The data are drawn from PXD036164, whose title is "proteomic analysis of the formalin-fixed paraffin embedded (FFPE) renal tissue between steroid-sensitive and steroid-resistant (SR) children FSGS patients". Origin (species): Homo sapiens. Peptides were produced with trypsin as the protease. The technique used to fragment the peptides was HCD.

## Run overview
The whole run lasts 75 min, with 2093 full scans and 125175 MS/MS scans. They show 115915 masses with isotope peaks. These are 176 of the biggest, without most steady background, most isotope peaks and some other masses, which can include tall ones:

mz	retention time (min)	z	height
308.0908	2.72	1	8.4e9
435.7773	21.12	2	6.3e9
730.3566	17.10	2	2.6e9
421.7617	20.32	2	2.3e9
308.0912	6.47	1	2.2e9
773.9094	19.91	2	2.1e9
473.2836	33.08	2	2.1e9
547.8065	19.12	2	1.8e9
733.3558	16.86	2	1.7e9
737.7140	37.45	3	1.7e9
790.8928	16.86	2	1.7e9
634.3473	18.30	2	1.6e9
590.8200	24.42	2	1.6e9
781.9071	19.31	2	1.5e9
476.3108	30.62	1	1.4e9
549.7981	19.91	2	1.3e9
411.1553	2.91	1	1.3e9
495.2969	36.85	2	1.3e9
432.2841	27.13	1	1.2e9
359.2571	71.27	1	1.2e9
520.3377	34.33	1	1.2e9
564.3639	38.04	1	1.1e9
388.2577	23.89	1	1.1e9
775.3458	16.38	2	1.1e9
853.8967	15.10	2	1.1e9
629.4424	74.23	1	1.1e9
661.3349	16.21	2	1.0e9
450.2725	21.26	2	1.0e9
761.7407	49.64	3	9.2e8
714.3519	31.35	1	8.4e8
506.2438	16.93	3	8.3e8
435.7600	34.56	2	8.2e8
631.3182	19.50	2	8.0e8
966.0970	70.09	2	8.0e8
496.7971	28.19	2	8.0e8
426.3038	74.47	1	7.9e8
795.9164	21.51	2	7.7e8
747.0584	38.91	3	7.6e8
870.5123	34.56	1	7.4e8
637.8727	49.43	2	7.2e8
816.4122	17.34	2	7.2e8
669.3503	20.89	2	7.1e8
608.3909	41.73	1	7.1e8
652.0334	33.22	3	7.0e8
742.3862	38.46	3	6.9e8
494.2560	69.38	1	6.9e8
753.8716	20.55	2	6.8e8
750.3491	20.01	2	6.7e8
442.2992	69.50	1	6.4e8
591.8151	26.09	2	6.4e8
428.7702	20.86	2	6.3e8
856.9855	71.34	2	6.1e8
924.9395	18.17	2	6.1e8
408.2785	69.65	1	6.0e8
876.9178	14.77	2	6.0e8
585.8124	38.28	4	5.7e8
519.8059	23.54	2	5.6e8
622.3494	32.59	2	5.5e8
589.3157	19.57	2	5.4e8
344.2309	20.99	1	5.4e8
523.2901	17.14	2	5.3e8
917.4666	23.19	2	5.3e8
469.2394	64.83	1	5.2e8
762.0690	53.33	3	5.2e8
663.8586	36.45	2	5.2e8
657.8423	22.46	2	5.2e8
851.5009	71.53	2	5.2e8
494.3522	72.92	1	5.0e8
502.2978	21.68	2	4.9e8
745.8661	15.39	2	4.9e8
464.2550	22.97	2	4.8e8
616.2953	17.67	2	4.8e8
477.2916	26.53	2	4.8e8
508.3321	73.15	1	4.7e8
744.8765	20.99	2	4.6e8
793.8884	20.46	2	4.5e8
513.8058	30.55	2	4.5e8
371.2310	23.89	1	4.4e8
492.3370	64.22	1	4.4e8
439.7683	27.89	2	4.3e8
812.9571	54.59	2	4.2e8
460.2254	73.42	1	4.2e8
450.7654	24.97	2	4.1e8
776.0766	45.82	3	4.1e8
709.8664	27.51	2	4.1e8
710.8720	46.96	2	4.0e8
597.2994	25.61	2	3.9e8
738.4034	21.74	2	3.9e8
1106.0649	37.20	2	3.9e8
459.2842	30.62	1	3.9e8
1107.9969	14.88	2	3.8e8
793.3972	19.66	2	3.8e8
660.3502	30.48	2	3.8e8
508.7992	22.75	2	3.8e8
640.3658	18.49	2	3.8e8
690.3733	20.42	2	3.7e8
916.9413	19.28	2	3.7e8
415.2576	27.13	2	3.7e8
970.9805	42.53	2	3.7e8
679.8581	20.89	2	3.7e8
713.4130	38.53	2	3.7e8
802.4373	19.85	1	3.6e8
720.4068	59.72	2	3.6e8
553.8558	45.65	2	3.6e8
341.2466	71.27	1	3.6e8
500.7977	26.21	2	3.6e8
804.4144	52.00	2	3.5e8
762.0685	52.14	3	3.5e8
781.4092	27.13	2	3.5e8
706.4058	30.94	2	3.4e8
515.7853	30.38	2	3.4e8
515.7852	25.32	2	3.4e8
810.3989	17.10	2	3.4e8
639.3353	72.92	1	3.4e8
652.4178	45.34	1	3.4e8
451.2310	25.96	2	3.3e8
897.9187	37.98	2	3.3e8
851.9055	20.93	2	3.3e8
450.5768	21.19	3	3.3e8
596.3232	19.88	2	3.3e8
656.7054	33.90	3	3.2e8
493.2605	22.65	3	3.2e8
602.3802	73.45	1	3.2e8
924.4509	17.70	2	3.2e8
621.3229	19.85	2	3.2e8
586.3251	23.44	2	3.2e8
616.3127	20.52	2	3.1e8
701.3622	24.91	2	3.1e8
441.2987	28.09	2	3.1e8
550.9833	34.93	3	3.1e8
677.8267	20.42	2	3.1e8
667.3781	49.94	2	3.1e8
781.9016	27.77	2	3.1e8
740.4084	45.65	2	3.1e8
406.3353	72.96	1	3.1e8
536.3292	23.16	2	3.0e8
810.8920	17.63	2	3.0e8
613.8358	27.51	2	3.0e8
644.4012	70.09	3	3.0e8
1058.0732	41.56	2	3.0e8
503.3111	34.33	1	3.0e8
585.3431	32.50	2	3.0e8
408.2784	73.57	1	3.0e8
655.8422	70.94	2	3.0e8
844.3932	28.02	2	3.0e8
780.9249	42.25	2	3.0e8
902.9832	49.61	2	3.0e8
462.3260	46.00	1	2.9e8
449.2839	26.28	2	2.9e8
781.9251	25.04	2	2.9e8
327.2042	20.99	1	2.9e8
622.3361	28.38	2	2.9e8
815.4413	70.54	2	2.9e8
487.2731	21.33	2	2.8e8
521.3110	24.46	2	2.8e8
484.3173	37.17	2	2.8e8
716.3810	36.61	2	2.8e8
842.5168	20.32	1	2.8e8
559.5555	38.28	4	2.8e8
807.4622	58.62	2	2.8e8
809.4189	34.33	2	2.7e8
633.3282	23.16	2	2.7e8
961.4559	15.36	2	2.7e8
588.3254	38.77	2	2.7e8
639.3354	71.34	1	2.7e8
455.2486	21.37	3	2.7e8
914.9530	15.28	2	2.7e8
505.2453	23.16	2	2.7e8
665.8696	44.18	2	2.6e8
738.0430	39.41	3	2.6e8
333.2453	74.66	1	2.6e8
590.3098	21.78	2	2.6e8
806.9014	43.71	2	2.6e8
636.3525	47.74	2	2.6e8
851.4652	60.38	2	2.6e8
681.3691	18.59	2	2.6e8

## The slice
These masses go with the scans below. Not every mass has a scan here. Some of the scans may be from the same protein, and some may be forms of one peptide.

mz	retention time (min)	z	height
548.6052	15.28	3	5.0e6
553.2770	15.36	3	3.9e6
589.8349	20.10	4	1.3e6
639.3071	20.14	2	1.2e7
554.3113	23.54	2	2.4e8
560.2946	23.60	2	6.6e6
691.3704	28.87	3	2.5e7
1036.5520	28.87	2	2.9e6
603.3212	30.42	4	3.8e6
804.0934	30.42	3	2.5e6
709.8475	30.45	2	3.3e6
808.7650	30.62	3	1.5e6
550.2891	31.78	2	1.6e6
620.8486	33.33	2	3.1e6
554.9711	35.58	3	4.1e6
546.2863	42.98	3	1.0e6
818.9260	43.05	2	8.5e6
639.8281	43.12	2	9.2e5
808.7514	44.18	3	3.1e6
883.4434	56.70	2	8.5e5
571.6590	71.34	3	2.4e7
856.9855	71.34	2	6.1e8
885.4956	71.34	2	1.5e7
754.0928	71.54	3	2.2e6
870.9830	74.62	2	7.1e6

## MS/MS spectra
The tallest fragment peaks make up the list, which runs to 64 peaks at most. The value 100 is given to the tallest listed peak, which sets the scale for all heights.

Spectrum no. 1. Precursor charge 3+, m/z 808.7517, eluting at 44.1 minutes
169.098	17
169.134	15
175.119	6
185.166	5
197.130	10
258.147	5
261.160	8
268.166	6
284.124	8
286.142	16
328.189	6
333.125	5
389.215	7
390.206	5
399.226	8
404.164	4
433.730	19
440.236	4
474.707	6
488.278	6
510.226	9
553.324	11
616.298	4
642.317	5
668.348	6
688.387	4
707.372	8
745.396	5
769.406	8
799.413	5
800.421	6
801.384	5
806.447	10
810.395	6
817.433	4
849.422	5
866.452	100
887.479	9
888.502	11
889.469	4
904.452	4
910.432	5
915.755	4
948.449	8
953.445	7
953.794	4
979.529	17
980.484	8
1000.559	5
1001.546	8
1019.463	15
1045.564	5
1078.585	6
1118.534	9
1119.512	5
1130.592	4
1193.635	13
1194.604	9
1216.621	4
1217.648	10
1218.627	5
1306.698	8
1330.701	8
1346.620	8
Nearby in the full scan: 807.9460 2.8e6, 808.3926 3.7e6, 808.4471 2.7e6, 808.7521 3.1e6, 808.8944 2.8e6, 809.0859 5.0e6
Marked peaks: y1 at 175.12; internal K[Formyl]E-CO at 258.15; internal K[Formyl]E at 286.14; internal VLD at 328.19; b4 at 333.13; internal AVLD at 399.23; b5 at 404.16; y7(2+) at 433.73; y3 at 440.24; b10(2+) at 474.71; b11(2+) at 510.23; y4 at 553.32; b13(2+) at 616.30; y5 at 668.35; y6 at 769.41; y7-NH3 at 849.42; y7 at 866.45; y8 at 979.53; b11 at 1019.46; y9 at 1078.59; b12 at 1118.53; y10 at 1193.64; y11 at 1306.70; b14 at 1346.62
First choice: AGGM[Oxidation]ATTGK[Formyl]EAVLDVIPTDIHQR 0.25; alternatively AGGM[Oxidation]AT[Formyl]TGKEAVLDVIPTDIHQR 0.20; alternatively AGGM[Oxidation]ATT[Formyl]GKEAVLDVIPTDIHQR 0.20; alternatively [Formyl]-AGGM[Oxidation]ATTGKEAVLDVIPTDIHQR 0.20
The peaks do not settle the modification site.

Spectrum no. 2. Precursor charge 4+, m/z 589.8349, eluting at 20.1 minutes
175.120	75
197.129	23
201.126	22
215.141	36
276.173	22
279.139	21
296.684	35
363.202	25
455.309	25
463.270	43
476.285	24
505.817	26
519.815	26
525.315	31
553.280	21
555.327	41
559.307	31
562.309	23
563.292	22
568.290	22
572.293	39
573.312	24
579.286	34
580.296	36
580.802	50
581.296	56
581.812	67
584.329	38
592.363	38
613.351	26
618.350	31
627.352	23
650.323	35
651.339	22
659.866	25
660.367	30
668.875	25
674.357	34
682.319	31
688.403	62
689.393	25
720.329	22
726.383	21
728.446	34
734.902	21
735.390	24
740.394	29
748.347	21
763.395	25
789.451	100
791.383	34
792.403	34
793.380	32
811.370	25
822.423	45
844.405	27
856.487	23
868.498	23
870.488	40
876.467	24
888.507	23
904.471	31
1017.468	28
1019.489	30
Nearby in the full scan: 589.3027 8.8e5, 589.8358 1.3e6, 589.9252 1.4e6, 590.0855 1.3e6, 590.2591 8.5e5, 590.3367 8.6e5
Marked peaks: b2-NH3 at 197.13; b6(2+) at 296.68; b5 at 455.31; b9(2+) at 463.27; b10(2+) at 519.82; b11(2+) at 555.33; b6 at 592.36; b13-H2O(2+) at 618.35; b13(2+) at 627.35; y13-NH3(2+) at 651.34; y13(2+) at 659.87; y13(2+) M+1 at 660.37; b14-H2O(2+) at 668.88; y6 at 688.40; b15-NH3(2+) at 726.38; b15(2+) at 734.90; y7 at 789.45; b8 at 868.50; y8-H2O at 870.49; y8 at 888.51
First choice: K[Methyl]AGIAHLYGIAGSTNVTGDQVK[Methyl]K 0.25; alternatively K[Methyl]AGIAHLYGIAGSTNVTGD[Methyl]QVKK 0.05
The peaks do not settle the modification site.

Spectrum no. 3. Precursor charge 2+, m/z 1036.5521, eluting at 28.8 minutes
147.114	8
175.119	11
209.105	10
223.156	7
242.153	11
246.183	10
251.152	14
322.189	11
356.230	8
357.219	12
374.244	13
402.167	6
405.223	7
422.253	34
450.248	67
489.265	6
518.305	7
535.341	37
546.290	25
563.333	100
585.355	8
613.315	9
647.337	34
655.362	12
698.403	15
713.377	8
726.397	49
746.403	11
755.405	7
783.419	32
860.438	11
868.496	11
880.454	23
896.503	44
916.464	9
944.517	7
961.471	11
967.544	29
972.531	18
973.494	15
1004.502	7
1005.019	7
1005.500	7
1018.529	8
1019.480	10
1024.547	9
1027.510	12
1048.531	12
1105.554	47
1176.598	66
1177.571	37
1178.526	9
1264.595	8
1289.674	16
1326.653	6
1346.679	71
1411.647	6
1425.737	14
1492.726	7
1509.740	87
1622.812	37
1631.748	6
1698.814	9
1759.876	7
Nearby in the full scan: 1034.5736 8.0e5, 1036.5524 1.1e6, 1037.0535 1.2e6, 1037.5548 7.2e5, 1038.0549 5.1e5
Marked peaks: y1 at 147.11; internal AH at 209.11; internal HL-CO at 223.16; b3 at 242.15; y2 at 246.18; internal HL at 251.15; internal IAH at 322.19; y3-H2O at 356.23; y3-NH3 at 357.22; y3 at 374.24; a5 at 422.25; b5 at 450.25; y4 at 489.27; a6 at 535.34; y5 at 546.29; b6 at 563.33; y6 at 647.34; a7 at 698.40; b15(2+) at 713.38; b7 at 726.40; y7 at 746.40; b8 at 783.42; y8 at 860.44; y17(2+) at 880.45; b9 at 896.50; b10 at 967.54; y19(2+) at 972.53; b11 at 1024.55; y10 at 1048.53; y11 at 1105.55; y12 at 1176.60; y13 at 1289.67; y14 at 1346.68; b15 at 1425.74; y15-NH3 at 1492.73; y15 at 1509.74; y16 at 1622.81; b18 at 1698.81; y17 at 1759.88
First choice: AGIAHLYGIAGSTNVTGDQVK 0.99

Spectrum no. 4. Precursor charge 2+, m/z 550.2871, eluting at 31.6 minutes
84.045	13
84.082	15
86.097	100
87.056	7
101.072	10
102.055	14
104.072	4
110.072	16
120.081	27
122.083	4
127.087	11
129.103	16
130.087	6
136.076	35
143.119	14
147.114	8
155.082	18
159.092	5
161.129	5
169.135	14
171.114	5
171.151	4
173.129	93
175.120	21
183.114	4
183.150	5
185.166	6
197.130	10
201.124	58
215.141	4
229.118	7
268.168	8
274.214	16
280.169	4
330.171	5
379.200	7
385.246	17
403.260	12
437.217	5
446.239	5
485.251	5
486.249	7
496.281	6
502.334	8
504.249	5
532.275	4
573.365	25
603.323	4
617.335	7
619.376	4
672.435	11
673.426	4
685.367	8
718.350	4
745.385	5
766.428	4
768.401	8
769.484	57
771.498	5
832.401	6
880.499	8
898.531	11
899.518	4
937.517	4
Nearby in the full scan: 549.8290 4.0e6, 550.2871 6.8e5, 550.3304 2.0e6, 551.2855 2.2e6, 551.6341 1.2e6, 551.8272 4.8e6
Marked peaks: immonium L/I at 86.10; immonium F at 120.08; a2 at 127.09; immonium Y at 136.08; b2 at 155.08; y1 at 175.12; b3 at 268.17; y3 at 485.25; y5 at 685.37; y6-CH4SO at 768.40; y6 at 832.40
First choice: GPIM[Oxidation]SIYFR 0.98

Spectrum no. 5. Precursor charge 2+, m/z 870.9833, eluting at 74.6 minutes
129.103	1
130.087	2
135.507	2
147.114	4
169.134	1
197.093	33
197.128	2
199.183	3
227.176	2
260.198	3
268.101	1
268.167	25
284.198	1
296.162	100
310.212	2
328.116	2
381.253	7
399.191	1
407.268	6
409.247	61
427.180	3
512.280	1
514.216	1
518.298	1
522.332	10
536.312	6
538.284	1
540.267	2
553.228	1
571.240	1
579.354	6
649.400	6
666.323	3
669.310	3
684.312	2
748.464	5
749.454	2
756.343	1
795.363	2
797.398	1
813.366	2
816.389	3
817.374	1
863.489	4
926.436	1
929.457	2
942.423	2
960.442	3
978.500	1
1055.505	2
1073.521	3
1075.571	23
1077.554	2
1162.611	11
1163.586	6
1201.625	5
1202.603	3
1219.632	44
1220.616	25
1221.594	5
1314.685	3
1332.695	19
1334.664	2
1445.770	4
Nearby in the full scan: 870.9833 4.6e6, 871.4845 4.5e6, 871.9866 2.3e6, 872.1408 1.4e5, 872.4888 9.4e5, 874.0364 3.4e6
Marked peaks: y1-H2O at 129.10; y1-NH3 at 130.09; y1 at 147.11; internal PV-CO at 169.13; b2 at 197.09; internal PV at 197.13; internal IL-CO at 199.18; internal IL at 227.18; y2 at 260.20; a3 at 268.17; internal ILG at 284.20; b3 at 296.16; internal PVI at 310.21; internal PDD at 328.12; a4 at 381.25; y3 at 407.27; b4 at 409.25; y4-H2O at 518.30; b5 at 522.33; y4 at 536.31; y9(2+) at 538.28; internal PDDVL at 540.27; b6 at 579.35; y5 at 649.40; internal PDDVLE at 669.31; y6 at 748.46; y7 at 863.49; y9 at 1075.57; y10 at 1162.61; y11-H2O at 1201.63; y11-NH3 at 1202.60; y11 at 1219.63
First choice: [Formyl]-APVILGSPDDVLEFLK 0.90

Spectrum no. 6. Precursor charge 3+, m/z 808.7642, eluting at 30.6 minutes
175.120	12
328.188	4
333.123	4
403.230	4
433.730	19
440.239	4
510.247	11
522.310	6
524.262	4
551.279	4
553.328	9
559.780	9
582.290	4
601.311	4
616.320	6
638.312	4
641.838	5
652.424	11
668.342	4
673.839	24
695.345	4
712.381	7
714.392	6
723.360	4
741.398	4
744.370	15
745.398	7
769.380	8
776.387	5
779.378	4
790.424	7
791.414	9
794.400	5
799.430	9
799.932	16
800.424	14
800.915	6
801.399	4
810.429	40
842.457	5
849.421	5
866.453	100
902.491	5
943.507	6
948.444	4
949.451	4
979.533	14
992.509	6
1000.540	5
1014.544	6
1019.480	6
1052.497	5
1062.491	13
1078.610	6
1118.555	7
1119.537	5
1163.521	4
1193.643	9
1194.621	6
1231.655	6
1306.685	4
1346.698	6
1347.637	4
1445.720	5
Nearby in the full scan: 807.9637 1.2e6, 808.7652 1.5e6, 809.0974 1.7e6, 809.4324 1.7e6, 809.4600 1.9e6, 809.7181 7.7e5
Marked peaks: y1 at 175.12; internal VLD at 328.19; b4 at 333.12; y7(2+) at 433.73; y3 at 440.24; b11(2+) at 510.25; y4 at 553.33; b12(2+) at 559.78; b13(2+) at 616.32; y5 at 668.34; b14(2+) at 673.84; b15(2+) at 723.36; y6 at 769.38; y14(2+) at 810.43; y7-NH3 at 849.42; y7 at 866.45; b10 at 948.44; b10 M+1 at 949.45; y8 at 979.53; b11 at 1019.48; y9 at 1078.61; b12 at 1118.56; y10 at 1193.64; b13 at 1231.66; y11 at 1306.69; b15 at 1445.72
First choice: AGGM[Oxidation]ATTGK[Methyl]E[Methyl]AVLDVIPTDIHQR 0.80

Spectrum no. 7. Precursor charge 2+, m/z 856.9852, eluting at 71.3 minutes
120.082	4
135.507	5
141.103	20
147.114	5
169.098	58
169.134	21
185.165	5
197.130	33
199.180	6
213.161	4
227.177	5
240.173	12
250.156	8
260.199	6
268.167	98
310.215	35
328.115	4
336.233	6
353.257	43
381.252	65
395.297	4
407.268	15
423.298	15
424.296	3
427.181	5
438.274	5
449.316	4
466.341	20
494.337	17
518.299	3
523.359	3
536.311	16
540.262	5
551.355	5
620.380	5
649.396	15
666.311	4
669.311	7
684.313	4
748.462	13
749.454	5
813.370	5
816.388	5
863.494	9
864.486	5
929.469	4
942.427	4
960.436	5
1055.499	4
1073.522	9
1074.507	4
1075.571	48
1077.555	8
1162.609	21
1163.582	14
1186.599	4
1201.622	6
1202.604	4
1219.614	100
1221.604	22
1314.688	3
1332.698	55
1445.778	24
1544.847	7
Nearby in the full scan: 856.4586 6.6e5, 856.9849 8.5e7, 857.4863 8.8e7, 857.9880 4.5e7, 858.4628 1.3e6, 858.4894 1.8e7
Against scan 5, the neutral mass is about 28.00 Da lighter. Shared peaks include that scan's y3, y4, y5, y6, y7, y9, y10 and y11. Shifted by that mass: that scan's b2 to 169.10, b3 to 268.17, b4 to 381.25, b5 to 494.34, b6 to 551.36.
Marked peaks: immonium F at 120.08; a2 at 141.10; y1 at 147.11; b2 at 169.10; internal PV-CO at 169.13; internal VI-CO at 185.17; internal PV at 197.13; internal IL-CO at 199.18; internal VI at 213.16; internal IL at 227.18; a3 at 240.17; b3-H2O at 250.16; y2 at 260.20; b3 at 268.17; internal PVI at 310.22; internal PDD at 328.12; a4 at 353.26; b4 at 381.25; y3 at 407.27; internal PVIL at 423.30; a5 at 466.34; b5 at 494.34; y4-H2O at 518.30; a6 at 523.36; y4 at 536.31; b6 at 551.36; b7-H2O at 620.38; y5 at 649.40; internal PDDVLE at 669.31; y6 at 748.46; y7 at 863.49; y9 at 1075.57; y10 at 1162.61; y11-H2O at 1201.62; y11-NH3 at 1202.60; y11 at 1219.61; y12-H2O at 1314.69; y12 at 1332.70; y13 at 1445.78; y14 at 1544.85
First choice: APVILGSPDDVLEFLK 0.99

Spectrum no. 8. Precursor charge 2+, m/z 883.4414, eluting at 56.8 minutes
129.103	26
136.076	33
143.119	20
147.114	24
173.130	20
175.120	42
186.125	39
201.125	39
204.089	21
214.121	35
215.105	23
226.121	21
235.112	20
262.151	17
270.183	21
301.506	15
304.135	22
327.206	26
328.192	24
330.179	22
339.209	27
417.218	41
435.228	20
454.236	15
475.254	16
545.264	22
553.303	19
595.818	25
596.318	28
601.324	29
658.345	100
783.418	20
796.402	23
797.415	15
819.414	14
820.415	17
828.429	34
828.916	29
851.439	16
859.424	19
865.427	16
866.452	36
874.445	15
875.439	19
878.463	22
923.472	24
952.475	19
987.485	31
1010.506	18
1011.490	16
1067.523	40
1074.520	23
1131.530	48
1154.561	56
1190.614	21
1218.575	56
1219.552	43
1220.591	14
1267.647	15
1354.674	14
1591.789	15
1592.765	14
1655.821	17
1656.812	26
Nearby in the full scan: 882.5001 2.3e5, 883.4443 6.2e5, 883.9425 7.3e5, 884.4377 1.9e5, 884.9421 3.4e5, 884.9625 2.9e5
Marked peaks: immonium Y at 136.08; a2 at 173.13; y1 at 175.12; b2 at 201.13; b3-H2O at 330.18; b4-H2O at 417.22; b4 at 435.23; precursor-CH4SO(2+) at 851.44; y6 at 859.42; precursor-H2O(2+) at 874.45; y8 at 987.49; y9 at 1074.52; y10 at 1131.53; y11 at 1218.58; b15 at 1591.79
First choice: ISFSLSGSGANYFM[Oxidation]IR 0.99

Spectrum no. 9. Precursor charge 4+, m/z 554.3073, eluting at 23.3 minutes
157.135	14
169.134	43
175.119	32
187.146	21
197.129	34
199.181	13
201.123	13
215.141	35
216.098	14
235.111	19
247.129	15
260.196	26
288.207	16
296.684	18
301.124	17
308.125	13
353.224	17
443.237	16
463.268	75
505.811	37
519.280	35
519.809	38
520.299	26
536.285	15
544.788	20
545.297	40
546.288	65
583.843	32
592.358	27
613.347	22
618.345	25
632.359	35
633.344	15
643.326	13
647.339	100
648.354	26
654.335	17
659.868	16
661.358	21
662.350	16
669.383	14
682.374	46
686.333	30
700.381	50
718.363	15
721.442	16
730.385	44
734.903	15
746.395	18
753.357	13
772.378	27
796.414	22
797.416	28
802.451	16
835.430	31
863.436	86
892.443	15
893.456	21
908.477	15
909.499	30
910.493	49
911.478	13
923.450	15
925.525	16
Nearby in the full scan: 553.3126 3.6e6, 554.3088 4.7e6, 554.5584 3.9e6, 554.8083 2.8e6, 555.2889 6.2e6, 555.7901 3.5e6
Marked peaks: b2-NH3 at 197.13; internal AGS at 216.10; b6(2+) at 296.68; b7(2+) at 353.22; b9(2+) at 463.27; b10(2+) at 519.81; y5 at 546.29; b12(2+) at 583.84; b6 at 592.36; b13-H2O(2+) at 618.35; y6 at 647.34; b15(2+) at 734.90; y7 at 746.40; b9 at 925.53
First choice: K[Methyl]AGIAHLYGIAGSTNVTGDQVK 0.35

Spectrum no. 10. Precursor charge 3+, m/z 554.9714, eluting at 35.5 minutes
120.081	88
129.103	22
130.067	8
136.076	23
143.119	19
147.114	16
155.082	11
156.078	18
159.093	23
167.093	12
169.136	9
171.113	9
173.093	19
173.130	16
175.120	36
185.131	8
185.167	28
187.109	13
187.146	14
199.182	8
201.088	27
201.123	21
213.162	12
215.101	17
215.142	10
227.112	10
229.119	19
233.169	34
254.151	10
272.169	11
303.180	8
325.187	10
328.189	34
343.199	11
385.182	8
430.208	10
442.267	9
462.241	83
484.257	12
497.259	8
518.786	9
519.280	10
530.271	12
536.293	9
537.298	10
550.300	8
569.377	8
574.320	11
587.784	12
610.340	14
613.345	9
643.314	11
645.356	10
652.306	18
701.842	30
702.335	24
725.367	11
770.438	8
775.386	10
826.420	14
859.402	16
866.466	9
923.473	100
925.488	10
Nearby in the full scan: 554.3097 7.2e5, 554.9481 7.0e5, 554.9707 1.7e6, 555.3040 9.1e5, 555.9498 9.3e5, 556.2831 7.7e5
Marked peaks: a2 at 173.09; y1 at 175.12; b2 at 201.09; y2 at 303.18; internal VLD at 328.19; y7(2+) at 462.24; y3 at 497.26; y8(2+) at 518.79; y4 at 610.34; y5 at 725.37; y6 at 826.42; y7 at 923.47
First choice: EAVLDVIPTDIH[Carbamidomethyl]QR 0.90

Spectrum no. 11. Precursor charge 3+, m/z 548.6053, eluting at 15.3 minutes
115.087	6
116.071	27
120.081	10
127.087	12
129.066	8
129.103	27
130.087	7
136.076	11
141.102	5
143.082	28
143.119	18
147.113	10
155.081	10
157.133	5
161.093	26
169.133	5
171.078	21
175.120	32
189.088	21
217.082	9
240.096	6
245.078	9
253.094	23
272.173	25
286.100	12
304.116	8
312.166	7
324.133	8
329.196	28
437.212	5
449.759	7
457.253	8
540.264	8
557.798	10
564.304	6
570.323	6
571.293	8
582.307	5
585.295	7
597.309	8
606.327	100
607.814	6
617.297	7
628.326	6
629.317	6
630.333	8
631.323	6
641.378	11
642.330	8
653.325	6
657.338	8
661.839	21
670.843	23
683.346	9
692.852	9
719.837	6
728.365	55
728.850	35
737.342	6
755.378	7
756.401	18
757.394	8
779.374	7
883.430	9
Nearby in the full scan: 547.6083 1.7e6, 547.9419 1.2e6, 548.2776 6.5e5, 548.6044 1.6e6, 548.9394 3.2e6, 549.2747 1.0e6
Marked peaks: internal PG-CO at 127.09; internal PG at 155.08; a2 at 161.09; b2-H2O at 171.08; y1 at 175.12; b2 at 189.09; internal TD at 217.08; internal DE at 245.08; b3-H2O at 286.10; b3 at 304.12; y3-NH3 at 312.17; y3 at 329.20; y8(2+) at 449.76; y4 at 457.25; y10(2+) at 557.80; y11(2+) at 606.33; y6 at 641.38; y12-H2O(2+) at 661.84; y12(2+) at 670.84; y13-NH3(2+) at 719.84; y13(2+) at 728.37; y7 at 756.40
First choice: STDEPSEK[Methyl]DALQPGR 0.85; alternatively STDEPSE[Methyl]KDALQPGR 0.05
The peaks do not settle the modification site.

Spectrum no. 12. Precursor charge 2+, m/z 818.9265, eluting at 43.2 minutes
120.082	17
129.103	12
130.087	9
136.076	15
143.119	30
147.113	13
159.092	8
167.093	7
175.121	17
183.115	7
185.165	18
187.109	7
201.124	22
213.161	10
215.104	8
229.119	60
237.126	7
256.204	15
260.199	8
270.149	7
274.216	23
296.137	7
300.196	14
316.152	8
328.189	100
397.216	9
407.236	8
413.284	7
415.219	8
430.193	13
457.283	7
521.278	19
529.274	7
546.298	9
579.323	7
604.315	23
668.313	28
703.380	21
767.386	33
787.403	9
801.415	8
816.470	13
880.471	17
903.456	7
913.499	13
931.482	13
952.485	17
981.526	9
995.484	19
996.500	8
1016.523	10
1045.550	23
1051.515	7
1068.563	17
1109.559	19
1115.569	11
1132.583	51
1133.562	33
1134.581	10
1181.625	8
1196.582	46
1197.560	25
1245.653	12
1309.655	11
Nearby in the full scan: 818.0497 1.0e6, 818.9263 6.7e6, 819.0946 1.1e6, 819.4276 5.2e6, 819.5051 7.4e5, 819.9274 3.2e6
Marked peaks: y1-H2O at 129.10; y1-NH3 at 130.09; y1 at 147.11; internal VL-CO at 185.17; internal DV-CO at 187.11; a2 at 201.12; internal VL at 213.16; internal DV at 215.10; b2 at 229.12; y2 at 260.20; a3 at 300.20; b3 at 328.19; y3 at 407.24; internal DVLS at 415.22; internal LSND at 430.19; y4-CH4SO at 457.28; y4 at 521.28; y5-CH4SO at 604.32; y5 at 668.31; y6-CH4SO at 703.38; y6 at 767.39; y7-CH4SO at 816.47; y7 at 880.47; y8 at 995.48; y10 at 1196.58; y11-CH4SO at 1245.65; y11 at 1309.66
First choice: LDVLSNDLVM[Oxidation]NM[Oxidation]LK 0.99

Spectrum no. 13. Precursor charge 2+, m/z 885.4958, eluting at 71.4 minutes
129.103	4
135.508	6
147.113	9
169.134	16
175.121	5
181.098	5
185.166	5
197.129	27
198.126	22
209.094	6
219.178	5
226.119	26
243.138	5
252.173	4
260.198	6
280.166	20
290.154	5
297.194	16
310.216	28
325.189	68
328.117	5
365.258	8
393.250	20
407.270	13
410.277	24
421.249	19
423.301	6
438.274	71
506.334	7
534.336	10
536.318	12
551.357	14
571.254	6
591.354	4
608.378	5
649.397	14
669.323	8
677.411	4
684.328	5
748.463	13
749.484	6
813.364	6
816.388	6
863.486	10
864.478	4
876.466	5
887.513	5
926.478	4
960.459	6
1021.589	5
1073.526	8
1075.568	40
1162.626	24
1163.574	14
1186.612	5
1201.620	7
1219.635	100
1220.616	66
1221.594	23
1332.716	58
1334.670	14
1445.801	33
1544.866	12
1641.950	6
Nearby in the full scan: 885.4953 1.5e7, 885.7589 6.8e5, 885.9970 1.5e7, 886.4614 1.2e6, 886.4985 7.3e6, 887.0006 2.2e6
Against scan 7, the neutral mass is about 57.02 Da heavier. Shared peaks include scan 7's y6, y7, y9, y10, y11, y12, y13 and y14. Moved by the same mass: that scan's b2 to 226.12, b3 to 325.19, b4 to 438.27, b5 to 551.36, b6 to 608.38.
Marked peaks: y1-H2O at 129.10; y1 at 147.11; internal PV-CO at 169.13; internal PV at 197.13; a2 at 198.13; b2 at 226.12; y2 at 260.20; a3 at 297.19; internal PVI at 310.22; b3 at 325.19; internal PDD at 328.12; y3 at 407.27; a4 at 410.28; internal PVIL at 423.30; b4 at 438.27; y4 at 536.32; b5 at 551.36; b6 at 608.38; y5 at 649.40; b7-H2O at 677.41; y6 at 748.46; y7 at 863.49; y9 at 1075.57; y10 at 1162.63; y11-H2O at 1201.62; y11 at 1219.64; y12 at 1332.72; y13 at 1445.80; y14 at 1544.87; y15 at 1641.95
First choice: [Carbamidomethyl]-APVILGSPDDVLEFLK 0.60

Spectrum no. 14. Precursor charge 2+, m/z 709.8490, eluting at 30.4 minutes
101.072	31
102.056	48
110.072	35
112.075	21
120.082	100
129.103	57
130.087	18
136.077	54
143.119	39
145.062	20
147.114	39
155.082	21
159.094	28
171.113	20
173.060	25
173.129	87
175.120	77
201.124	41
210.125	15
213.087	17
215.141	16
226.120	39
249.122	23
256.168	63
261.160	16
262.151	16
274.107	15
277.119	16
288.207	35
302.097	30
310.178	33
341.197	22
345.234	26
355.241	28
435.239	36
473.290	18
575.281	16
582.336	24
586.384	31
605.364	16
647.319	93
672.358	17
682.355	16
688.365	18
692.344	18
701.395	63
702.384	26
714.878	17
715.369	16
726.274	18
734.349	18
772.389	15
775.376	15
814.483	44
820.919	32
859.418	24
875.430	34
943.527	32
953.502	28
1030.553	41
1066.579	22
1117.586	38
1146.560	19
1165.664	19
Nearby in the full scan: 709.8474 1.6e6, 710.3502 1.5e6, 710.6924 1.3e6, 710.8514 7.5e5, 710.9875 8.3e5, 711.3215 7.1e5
Marked peaks: immonium F at 120.08; immonium Y at 136.08; a2 at 173.13; y1 at 175.12; b2 at 201.12; y2 at 288.21; y3 at 435.24; y6 at 859.42
First choice: SLSGSGANYFM[Oxidation]IR 0.40

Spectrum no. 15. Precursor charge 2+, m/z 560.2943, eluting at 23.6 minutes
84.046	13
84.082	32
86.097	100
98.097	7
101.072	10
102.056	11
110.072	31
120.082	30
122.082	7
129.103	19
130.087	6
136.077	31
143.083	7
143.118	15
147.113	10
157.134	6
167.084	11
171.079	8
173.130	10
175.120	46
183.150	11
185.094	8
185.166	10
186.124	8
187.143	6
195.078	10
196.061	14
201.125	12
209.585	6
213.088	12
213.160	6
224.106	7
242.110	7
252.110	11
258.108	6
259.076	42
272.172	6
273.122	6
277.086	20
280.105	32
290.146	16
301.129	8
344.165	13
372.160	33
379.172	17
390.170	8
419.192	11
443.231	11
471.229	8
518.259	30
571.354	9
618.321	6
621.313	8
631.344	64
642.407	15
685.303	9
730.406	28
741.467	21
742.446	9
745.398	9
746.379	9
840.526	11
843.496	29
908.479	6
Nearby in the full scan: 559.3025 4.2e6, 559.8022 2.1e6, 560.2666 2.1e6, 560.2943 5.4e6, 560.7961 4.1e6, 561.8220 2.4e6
Marked peaks: immonium E-H2O at 84.05; immonium L/I at 86.10; a1 at 102.06; y1 at 175.12; internal LV-CO at 185.17; b2-CH4SO at 213.09; internal LV at 213.16; b2-H2O at 259.08; y2-NH3 at 273.12; b2 at 277.09; y2 at 290.15; b3-H2O at 372.16; b3 at 390.17; y3 at 419.19; b4-H2O at 471.23; y4 at 518.26; y5 at 631.34; y6 at 730.41; y7 at 843.50
First choice: EM[Oxidation]LVIVEDR 0.99

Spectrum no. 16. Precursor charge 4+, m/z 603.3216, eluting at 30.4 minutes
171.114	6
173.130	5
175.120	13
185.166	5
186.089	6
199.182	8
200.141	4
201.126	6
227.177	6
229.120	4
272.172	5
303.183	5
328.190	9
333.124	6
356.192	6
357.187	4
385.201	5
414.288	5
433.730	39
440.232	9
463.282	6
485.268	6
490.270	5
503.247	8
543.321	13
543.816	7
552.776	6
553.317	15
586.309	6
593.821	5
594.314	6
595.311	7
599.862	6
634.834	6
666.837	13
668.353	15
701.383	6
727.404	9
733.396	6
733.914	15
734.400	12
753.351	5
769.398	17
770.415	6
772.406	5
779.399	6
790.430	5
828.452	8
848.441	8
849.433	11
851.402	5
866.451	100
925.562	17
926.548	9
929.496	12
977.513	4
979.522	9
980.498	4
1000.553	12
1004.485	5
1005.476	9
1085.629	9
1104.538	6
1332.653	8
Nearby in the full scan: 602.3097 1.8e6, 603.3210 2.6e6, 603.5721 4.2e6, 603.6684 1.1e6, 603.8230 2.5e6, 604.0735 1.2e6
Marked peaks: internal AV at 171.11; y1 at 175.12; b3 at 186.09; internal GK[Methyl] at 200.14; internal LD-CO at 201.13; internal LD at 229.12; y2 at 303.18; internal VLD at 328.19; b4 at 333.12; y6(2+) at 385.20; y7(2+) at 433.73; y3 at 440.23; y8(2+) at 490.27; b12(2+) at 552.78; y4 at 553.32; b14(2+) at 666.84; y5 at 668.35; y6 at 769.40; y7-H2O at 848.44; y7-NH3 at 849.43; y7 at 866.45; b20-NH3(2+) at 977.51; y8 at 979.52; b11 at 1005.48; b12 at 1104.54; b14 at 1332.65
First choice: AGGM[Oxidation]ATTGK[Methyl]EAVLDVIPTDIHQR 0.60; alternatively AGGM[Oxidation]ATTGKE[Methyl]AVLDVIPTDIHQR 0.20
The peaks do not settle the modification site.

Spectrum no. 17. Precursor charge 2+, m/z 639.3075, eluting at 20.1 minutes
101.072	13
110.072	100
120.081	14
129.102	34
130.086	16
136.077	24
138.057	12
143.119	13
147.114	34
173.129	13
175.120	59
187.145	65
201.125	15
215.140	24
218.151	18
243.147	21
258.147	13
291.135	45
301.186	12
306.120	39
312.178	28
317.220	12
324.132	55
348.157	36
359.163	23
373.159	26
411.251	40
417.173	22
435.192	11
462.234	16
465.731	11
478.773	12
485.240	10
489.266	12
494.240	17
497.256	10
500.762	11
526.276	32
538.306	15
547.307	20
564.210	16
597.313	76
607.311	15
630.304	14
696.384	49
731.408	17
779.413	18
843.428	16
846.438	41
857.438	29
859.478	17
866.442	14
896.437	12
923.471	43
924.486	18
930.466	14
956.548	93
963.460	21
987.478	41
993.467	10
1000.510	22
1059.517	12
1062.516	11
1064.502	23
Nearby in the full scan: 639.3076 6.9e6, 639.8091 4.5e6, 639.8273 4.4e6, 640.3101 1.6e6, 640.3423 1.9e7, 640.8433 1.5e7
Marked peaks: immonium H at 110.07; immonium Y at 136.08; y1 at 175.12; b2 at 291.14; y2 at 312.18; b3 at 348.16; y3 at 411.25; b4-H2O at 417.17; b4 at 435.19; y8(2+) at 465.73; y9-H2O(2+) at 485.24; y9(2+) at 494.24; y4 at 526.28; b5-H2O at 564.21; y5 at 597.31; precursor-H2O(2+) at 630.30; y6 at 696.38; y7 at 843.43; y9-CH4SO at 923.47; y8 at 930.47; y9 at 987.48
First choice: [Formyl]-YVGSM[Oxidation]VADVHR 0.90

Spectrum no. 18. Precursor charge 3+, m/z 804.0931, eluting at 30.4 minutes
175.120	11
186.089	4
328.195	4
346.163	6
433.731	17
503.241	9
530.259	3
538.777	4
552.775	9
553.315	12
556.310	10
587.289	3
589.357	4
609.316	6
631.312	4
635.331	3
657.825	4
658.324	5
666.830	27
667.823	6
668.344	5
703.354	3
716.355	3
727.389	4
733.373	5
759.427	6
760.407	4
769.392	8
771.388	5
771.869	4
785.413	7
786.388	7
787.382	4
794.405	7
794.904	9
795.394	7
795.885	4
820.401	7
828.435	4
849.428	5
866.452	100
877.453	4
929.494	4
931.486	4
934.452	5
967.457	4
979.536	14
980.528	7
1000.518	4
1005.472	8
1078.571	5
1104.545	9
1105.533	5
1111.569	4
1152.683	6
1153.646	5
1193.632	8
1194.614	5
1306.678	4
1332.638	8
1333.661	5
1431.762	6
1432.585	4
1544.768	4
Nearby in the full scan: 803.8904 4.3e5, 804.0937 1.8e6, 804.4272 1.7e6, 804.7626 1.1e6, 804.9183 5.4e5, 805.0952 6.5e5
Marked peaks: y1 at 175.12; b3 at 186.09; y7(2+) at 433.73; b11(2+) at 503.24; b12(2+) at 552.78; y4 at 553.32; b13(2+) at 609.32; b14-H2O(2+) at 657.83; b14-NH3(2+) at 658.32; b14(2+) at 666.83; y5 at 668.34; b15(2+) at 716.36; y6 at 769.39; b9-H2O at 787.38; y7-NH3 at 849.43; y7 at 866.45; y8 at 979.54; b11 at 1005.47; b12 at 1104.55; y10 at 1193.63; b14 at 1332.64
First choice: AGGM[Oxidation]ATTGK[Methyl]EAVLDVIPTDIHQR 0.70; alternatively AGGM[Oxidation]ATTGKE[Methyl]AVLDVIPTDIHQR 0.15
The peaks do not settle the modification site.

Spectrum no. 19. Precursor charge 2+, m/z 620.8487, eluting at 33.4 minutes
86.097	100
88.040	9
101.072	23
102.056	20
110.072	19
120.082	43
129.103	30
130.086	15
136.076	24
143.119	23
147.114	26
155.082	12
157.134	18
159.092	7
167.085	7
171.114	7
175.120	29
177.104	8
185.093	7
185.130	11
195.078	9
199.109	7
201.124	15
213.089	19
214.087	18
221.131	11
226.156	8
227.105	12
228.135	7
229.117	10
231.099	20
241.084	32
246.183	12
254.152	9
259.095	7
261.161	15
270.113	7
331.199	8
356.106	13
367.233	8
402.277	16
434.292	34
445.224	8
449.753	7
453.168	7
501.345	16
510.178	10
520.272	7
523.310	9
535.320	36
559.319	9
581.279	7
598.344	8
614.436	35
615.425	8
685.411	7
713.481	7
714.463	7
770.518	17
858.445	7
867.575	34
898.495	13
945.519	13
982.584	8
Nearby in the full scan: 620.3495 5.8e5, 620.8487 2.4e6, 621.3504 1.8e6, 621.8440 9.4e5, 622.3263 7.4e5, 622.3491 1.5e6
Marked peaks: immonium L/I at 86.10; immonium D at 88.04; a1 at 102.06; y1-H2O at 129.10; y1-NH3 at 130.09; y1 at 147.11; a2 at 231.10; b2-H2O at 241.08; y2 at 246.18; internal PGV at 254.15; b2 at 259.10; internal DPG at 270.11; b3-H2O at 356.11; y4 at 402.28; y9(2+) at 434.29; b4-H2O at 453.17; y5 at 501.35; y6 at 614.44; y8 at 770.52; y9 at 867.58
First choice: EEDPGVLVGVVK 0.99

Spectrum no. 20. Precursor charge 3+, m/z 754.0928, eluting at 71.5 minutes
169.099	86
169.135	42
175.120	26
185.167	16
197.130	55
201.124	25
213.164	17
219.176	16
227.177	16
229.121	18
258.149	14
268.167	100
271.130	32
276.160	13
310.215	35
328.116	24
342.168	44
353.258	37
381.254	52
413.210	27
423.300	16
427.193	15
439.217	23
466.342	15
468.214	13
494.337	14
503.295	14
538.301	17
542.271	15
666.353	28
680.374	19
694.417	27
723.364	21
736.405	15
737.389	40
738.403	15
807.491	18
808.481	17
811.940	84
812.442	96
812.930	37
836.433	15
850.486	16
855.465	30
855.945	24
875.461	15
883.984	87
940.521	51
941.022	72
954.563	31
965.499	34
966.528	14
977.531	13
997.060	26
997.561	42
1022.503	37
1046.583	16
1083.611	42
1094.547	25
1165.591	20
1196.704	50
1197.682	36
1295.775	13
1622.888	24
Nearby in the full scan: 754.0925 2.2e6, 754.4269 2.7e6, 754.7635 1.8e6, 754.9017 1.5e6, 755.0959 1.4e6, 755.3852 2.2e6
Relative to scan 7, this peptide measures about 547.30 Da heavier. The peaks in common include that scan's b2, b3, b4 and b5. Shifted by that mass: scan 7's y1 to 694.42 (y5 here), y2 to 807.49 (y6 here), y3 to 954.56 (y7 here), y4 to 1083.61 (y8 here), y5 to 1196.70 (y9 here).
Marked peaks: b2 at 169.10; y2-H2O at 258.15; b3 at 268.17; y2 at 276.16; internal PVI at 310.22; internal PDD at 328.12; a4 at 353.26; b4 at 381.25; internal PVIL at 423.30; y3 at 439.22; a5 at 466.34; b5 at 494.34; y4 at 538.30; y5 at 694.42; y6 at 807.49; y13(2+) at 811.94; y13(2+) M+1 at 812.44; b9 at 850.49; y14(2+) at 855.47; y15-NH3(2+) at 875.46; y15(2+) at 883.98; y16(2+) at 940.52; y16(2+) M+1 at 941.02; y7 at 954.56; b10 at 965.50; y17(2+) at 997.06; y17(2+) M+1 at 997.56; y18(2+) at 1046.58; y8 at 1083.61; y9 at 1196.70; y10 at 1295.78; y13 at 1622.89
First choice: APVILGSPDDVLEFLK[Dimethyl]VYEK 0.90

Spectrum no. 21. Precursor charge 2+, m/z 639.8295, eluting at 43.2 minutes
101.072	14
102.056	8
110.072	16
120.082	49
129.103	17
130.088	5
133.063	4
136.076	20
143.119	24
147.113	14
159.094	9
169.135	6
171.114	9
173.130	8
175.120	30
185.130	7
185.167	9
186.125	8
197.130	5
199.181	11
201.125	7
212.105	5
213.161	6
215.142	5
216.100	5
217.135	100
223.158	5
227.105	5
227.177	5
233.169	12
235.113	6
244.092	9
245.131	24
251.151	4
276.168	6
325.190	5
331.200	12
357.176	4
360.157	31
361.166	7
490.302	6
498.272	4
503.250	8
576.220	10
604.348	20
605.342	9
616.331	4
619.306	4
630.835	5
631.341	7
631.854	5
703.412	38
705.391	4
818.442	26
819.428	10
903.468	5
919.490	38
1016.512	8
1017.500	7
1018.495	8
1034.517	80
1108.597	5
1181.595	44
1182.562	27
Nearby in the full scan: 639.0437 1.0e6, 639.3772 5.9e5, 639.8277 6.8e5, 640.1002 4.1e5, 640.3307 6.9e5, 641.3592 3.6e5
Marked peaks: immonium F at 120.08; y1 at 175.12; internal TL-H2O at 197.13; internal TL at 215.14; internal NT at 216.10; a2 at 217.14; b2 at 245.13; y2 at 276.17; b3 at 360.16; y4 at 490.30; y5 at 604.35; y6 at 703.41; y7 at 818.44; y8 at 919.49; y9-H2O at 1016.51; y9-NH3 at 1017.50; y9-NH3 M+1 at 1018.50; y9 at 1034.52; y10 at 1181.60
First choice: PFDTDVNTLTR 0.90

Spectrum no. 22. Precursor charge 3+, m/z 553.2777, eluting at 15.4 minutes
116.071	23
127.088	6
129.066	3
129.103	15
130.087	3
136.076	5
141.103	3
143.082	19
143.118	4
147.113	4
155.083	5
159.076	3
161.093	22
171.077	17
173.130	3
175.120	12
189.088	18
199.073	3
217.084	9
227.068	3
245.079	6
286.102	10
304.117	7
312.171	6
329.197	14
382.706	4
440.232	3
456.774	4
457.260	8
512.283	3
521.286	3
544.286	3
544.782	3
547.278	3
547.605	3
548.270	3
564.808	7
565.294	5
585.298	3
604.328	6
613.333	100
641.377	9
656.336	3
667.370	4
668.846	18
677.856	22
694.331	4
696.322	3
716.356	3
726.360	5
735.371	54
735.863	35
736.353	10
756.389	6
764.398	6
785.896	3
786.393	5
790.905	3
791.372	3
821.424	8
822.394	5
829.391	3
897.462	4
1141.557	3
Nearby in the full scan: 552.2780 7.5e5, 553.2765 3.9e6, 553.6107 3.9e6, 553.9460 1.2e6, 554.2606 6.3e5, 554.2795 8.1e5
Relative to scan 11, this peptide measures about 14.02 Da heavier. Shared peaks include scan 11's b2, b3, y1, y3, y4 and y6. Moved by the same mass, divided by the ion's charge: that scan's y8(2+) to 456.77, y10(2+) to 564.81, y11(2+) to 613.33, y12(2+) to 677.86, y13(2+) to 735.37.
Marked peaks: internal PG-CO at 127.09; internal PG at 155.08; a2 at 161.09; b2-H2O at 171.08; y1 at 175.12; b2 at 189.09; internal TD-H2O at 199.07; internal TD at 217.08; internal DE-H2O at 227.07; internal DE at 245.08; b3-H2O at 286.10; b3 at 304.12; y3-NH3 at 312.17; y3 at 329.20; y4-NH3 at 440.23; y8(2+) at 456.77; y4 at 457.26; y9-H2O(2+) at 512.28; y9(2+) at 521.29; precursor-H2O(3+) at 547.28; precursor-NH3(3+) at 547.61; y10(2+) at 564.81; y11-H2O(2+) at 604.33; y11(2+) at 613.33; y6 at 641.38; y12-H2O(2+) at 668.85; y12(2+) at 677.86; y13-H2O(2+) at 726.36; y13(2+) at 735.37; y14(2+) at 785.90; y14(2+) M+1 at 786.39
First choice: STDEPSEK[Dimethyl]DALQPGR 0.85

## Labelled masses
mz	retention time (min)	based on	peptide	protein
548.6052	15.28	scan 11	STDEPSEK[Methyl]DALQPGR (site uncertain)	FBP1
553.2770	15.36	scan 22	STDEPSEK[Dimethyl]DALQPGR	FBP1
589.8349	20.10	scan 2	K[Methyl]AGIAHLYGIAGSTNVTGDQVK[Methyl]K (only a guess)	FBP1, if the peptide is right
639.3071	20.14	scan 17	[Formyl]-YVGSM[Oxidation]VADVHR	FBP1 (or a close relative)
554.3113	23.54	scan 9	K[Methyl]AGIAHLYGIAGSTNVTGDQVK (only a guess)	FBP1, if the peptide is right
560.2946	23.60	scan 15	EM[Oxidation]LVIVEDR	CDHR2
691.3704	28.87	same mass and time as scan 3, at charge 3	AGIAHLYGIAGSTNVTGDQVK	FBP1
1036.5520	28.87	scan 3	AGIAHLYGIAGSTNVTGDQVK	FBP1
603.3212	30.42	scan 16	AGGM[Oxidation]ATTGK[Methyl]EAVLDVIPTDIHQR (site uncertain)	FBP1
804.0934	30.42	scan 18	AGGM[Oxidation]ATTGK[Methyl]EAVLDVIPTDIHQR (uncertain)	FBP1, if the peptide is right
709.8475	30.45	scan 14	SLSGSGANYFM[Oxidation]IR (only a guess)	CDHR2, if the peptide is right
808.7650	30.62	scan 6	AGGM[Oxidation]ATTGK[Methyl]E[Methyl]AVLDVIPTDIHQR (uncertain)	FBP1, if the peptide is right
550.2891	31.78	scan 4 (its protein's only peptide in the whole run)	GPIM[Oxidation]SIYFR	GLOD5 (rests on one peptide)
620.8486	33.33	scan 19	EEDPGVLVGVVK	CDHR2
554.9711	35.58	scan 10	EAVLDVIPTDIH[Carbamidomethyl]QR	FBP1
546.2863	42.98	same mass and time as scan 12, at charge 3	LDVLSNDLVM[Oxidation]NM[Oxidation]LK	FBP1
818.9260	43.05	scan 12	LDVLSNDLVM[Oxidation]NM[Oxidation]LK	FBP1
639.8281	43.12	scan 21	PFDTDVNTLTR	FBP1
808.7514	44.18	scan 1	AGGM[Oxidation]ATTGK[Formyl]EAVLDVIPTDIHQR (site uncertain)	FBP1
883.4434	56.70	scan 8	ISFSLSGSGANYFM[Oxidation]IR	CDHR2
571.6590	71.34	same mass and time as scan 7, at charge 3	APVILGSPDDVLEFLK	FBP1
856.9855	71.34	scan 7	APVILGSPDDVLEFLK	FBP1
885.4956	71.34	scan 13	[Carbamidomethyl]-APVILGSPDDVLEFLK (uncertain)	FBP1, if the peptide is right
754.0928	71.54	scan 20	APVILGSPDDVLEFLK[Dimethyl]VYEK	FBP1
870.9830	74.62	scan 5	[Formyl]-APVILGSPDDVLEFLK	FBP1

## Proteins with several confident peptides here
- Scans 1, 3, 5, 7, 10, 11, 12, 16, 17, 20, 21 and 22: 9 peptides of Fructose-1,6-bisphosphatase 1 (FBP1, P09467). These scans cover residues 6-16, 52-72, 74-87, 144-158, 245-255 and 292-334 of its 338 residues. 1 of the peptides could also come from a close relative. Scans 2, 6, 9, 13 and 18 may belong here too.
- Scans 8, 15 and 19: 3 peptides of Cadherin-related family member 2 (CDHR2, Q9BYE9). These scans cover residues 109-117, 706-717 and 730-745 of its 1310 residues. Scan 14 may belong here too.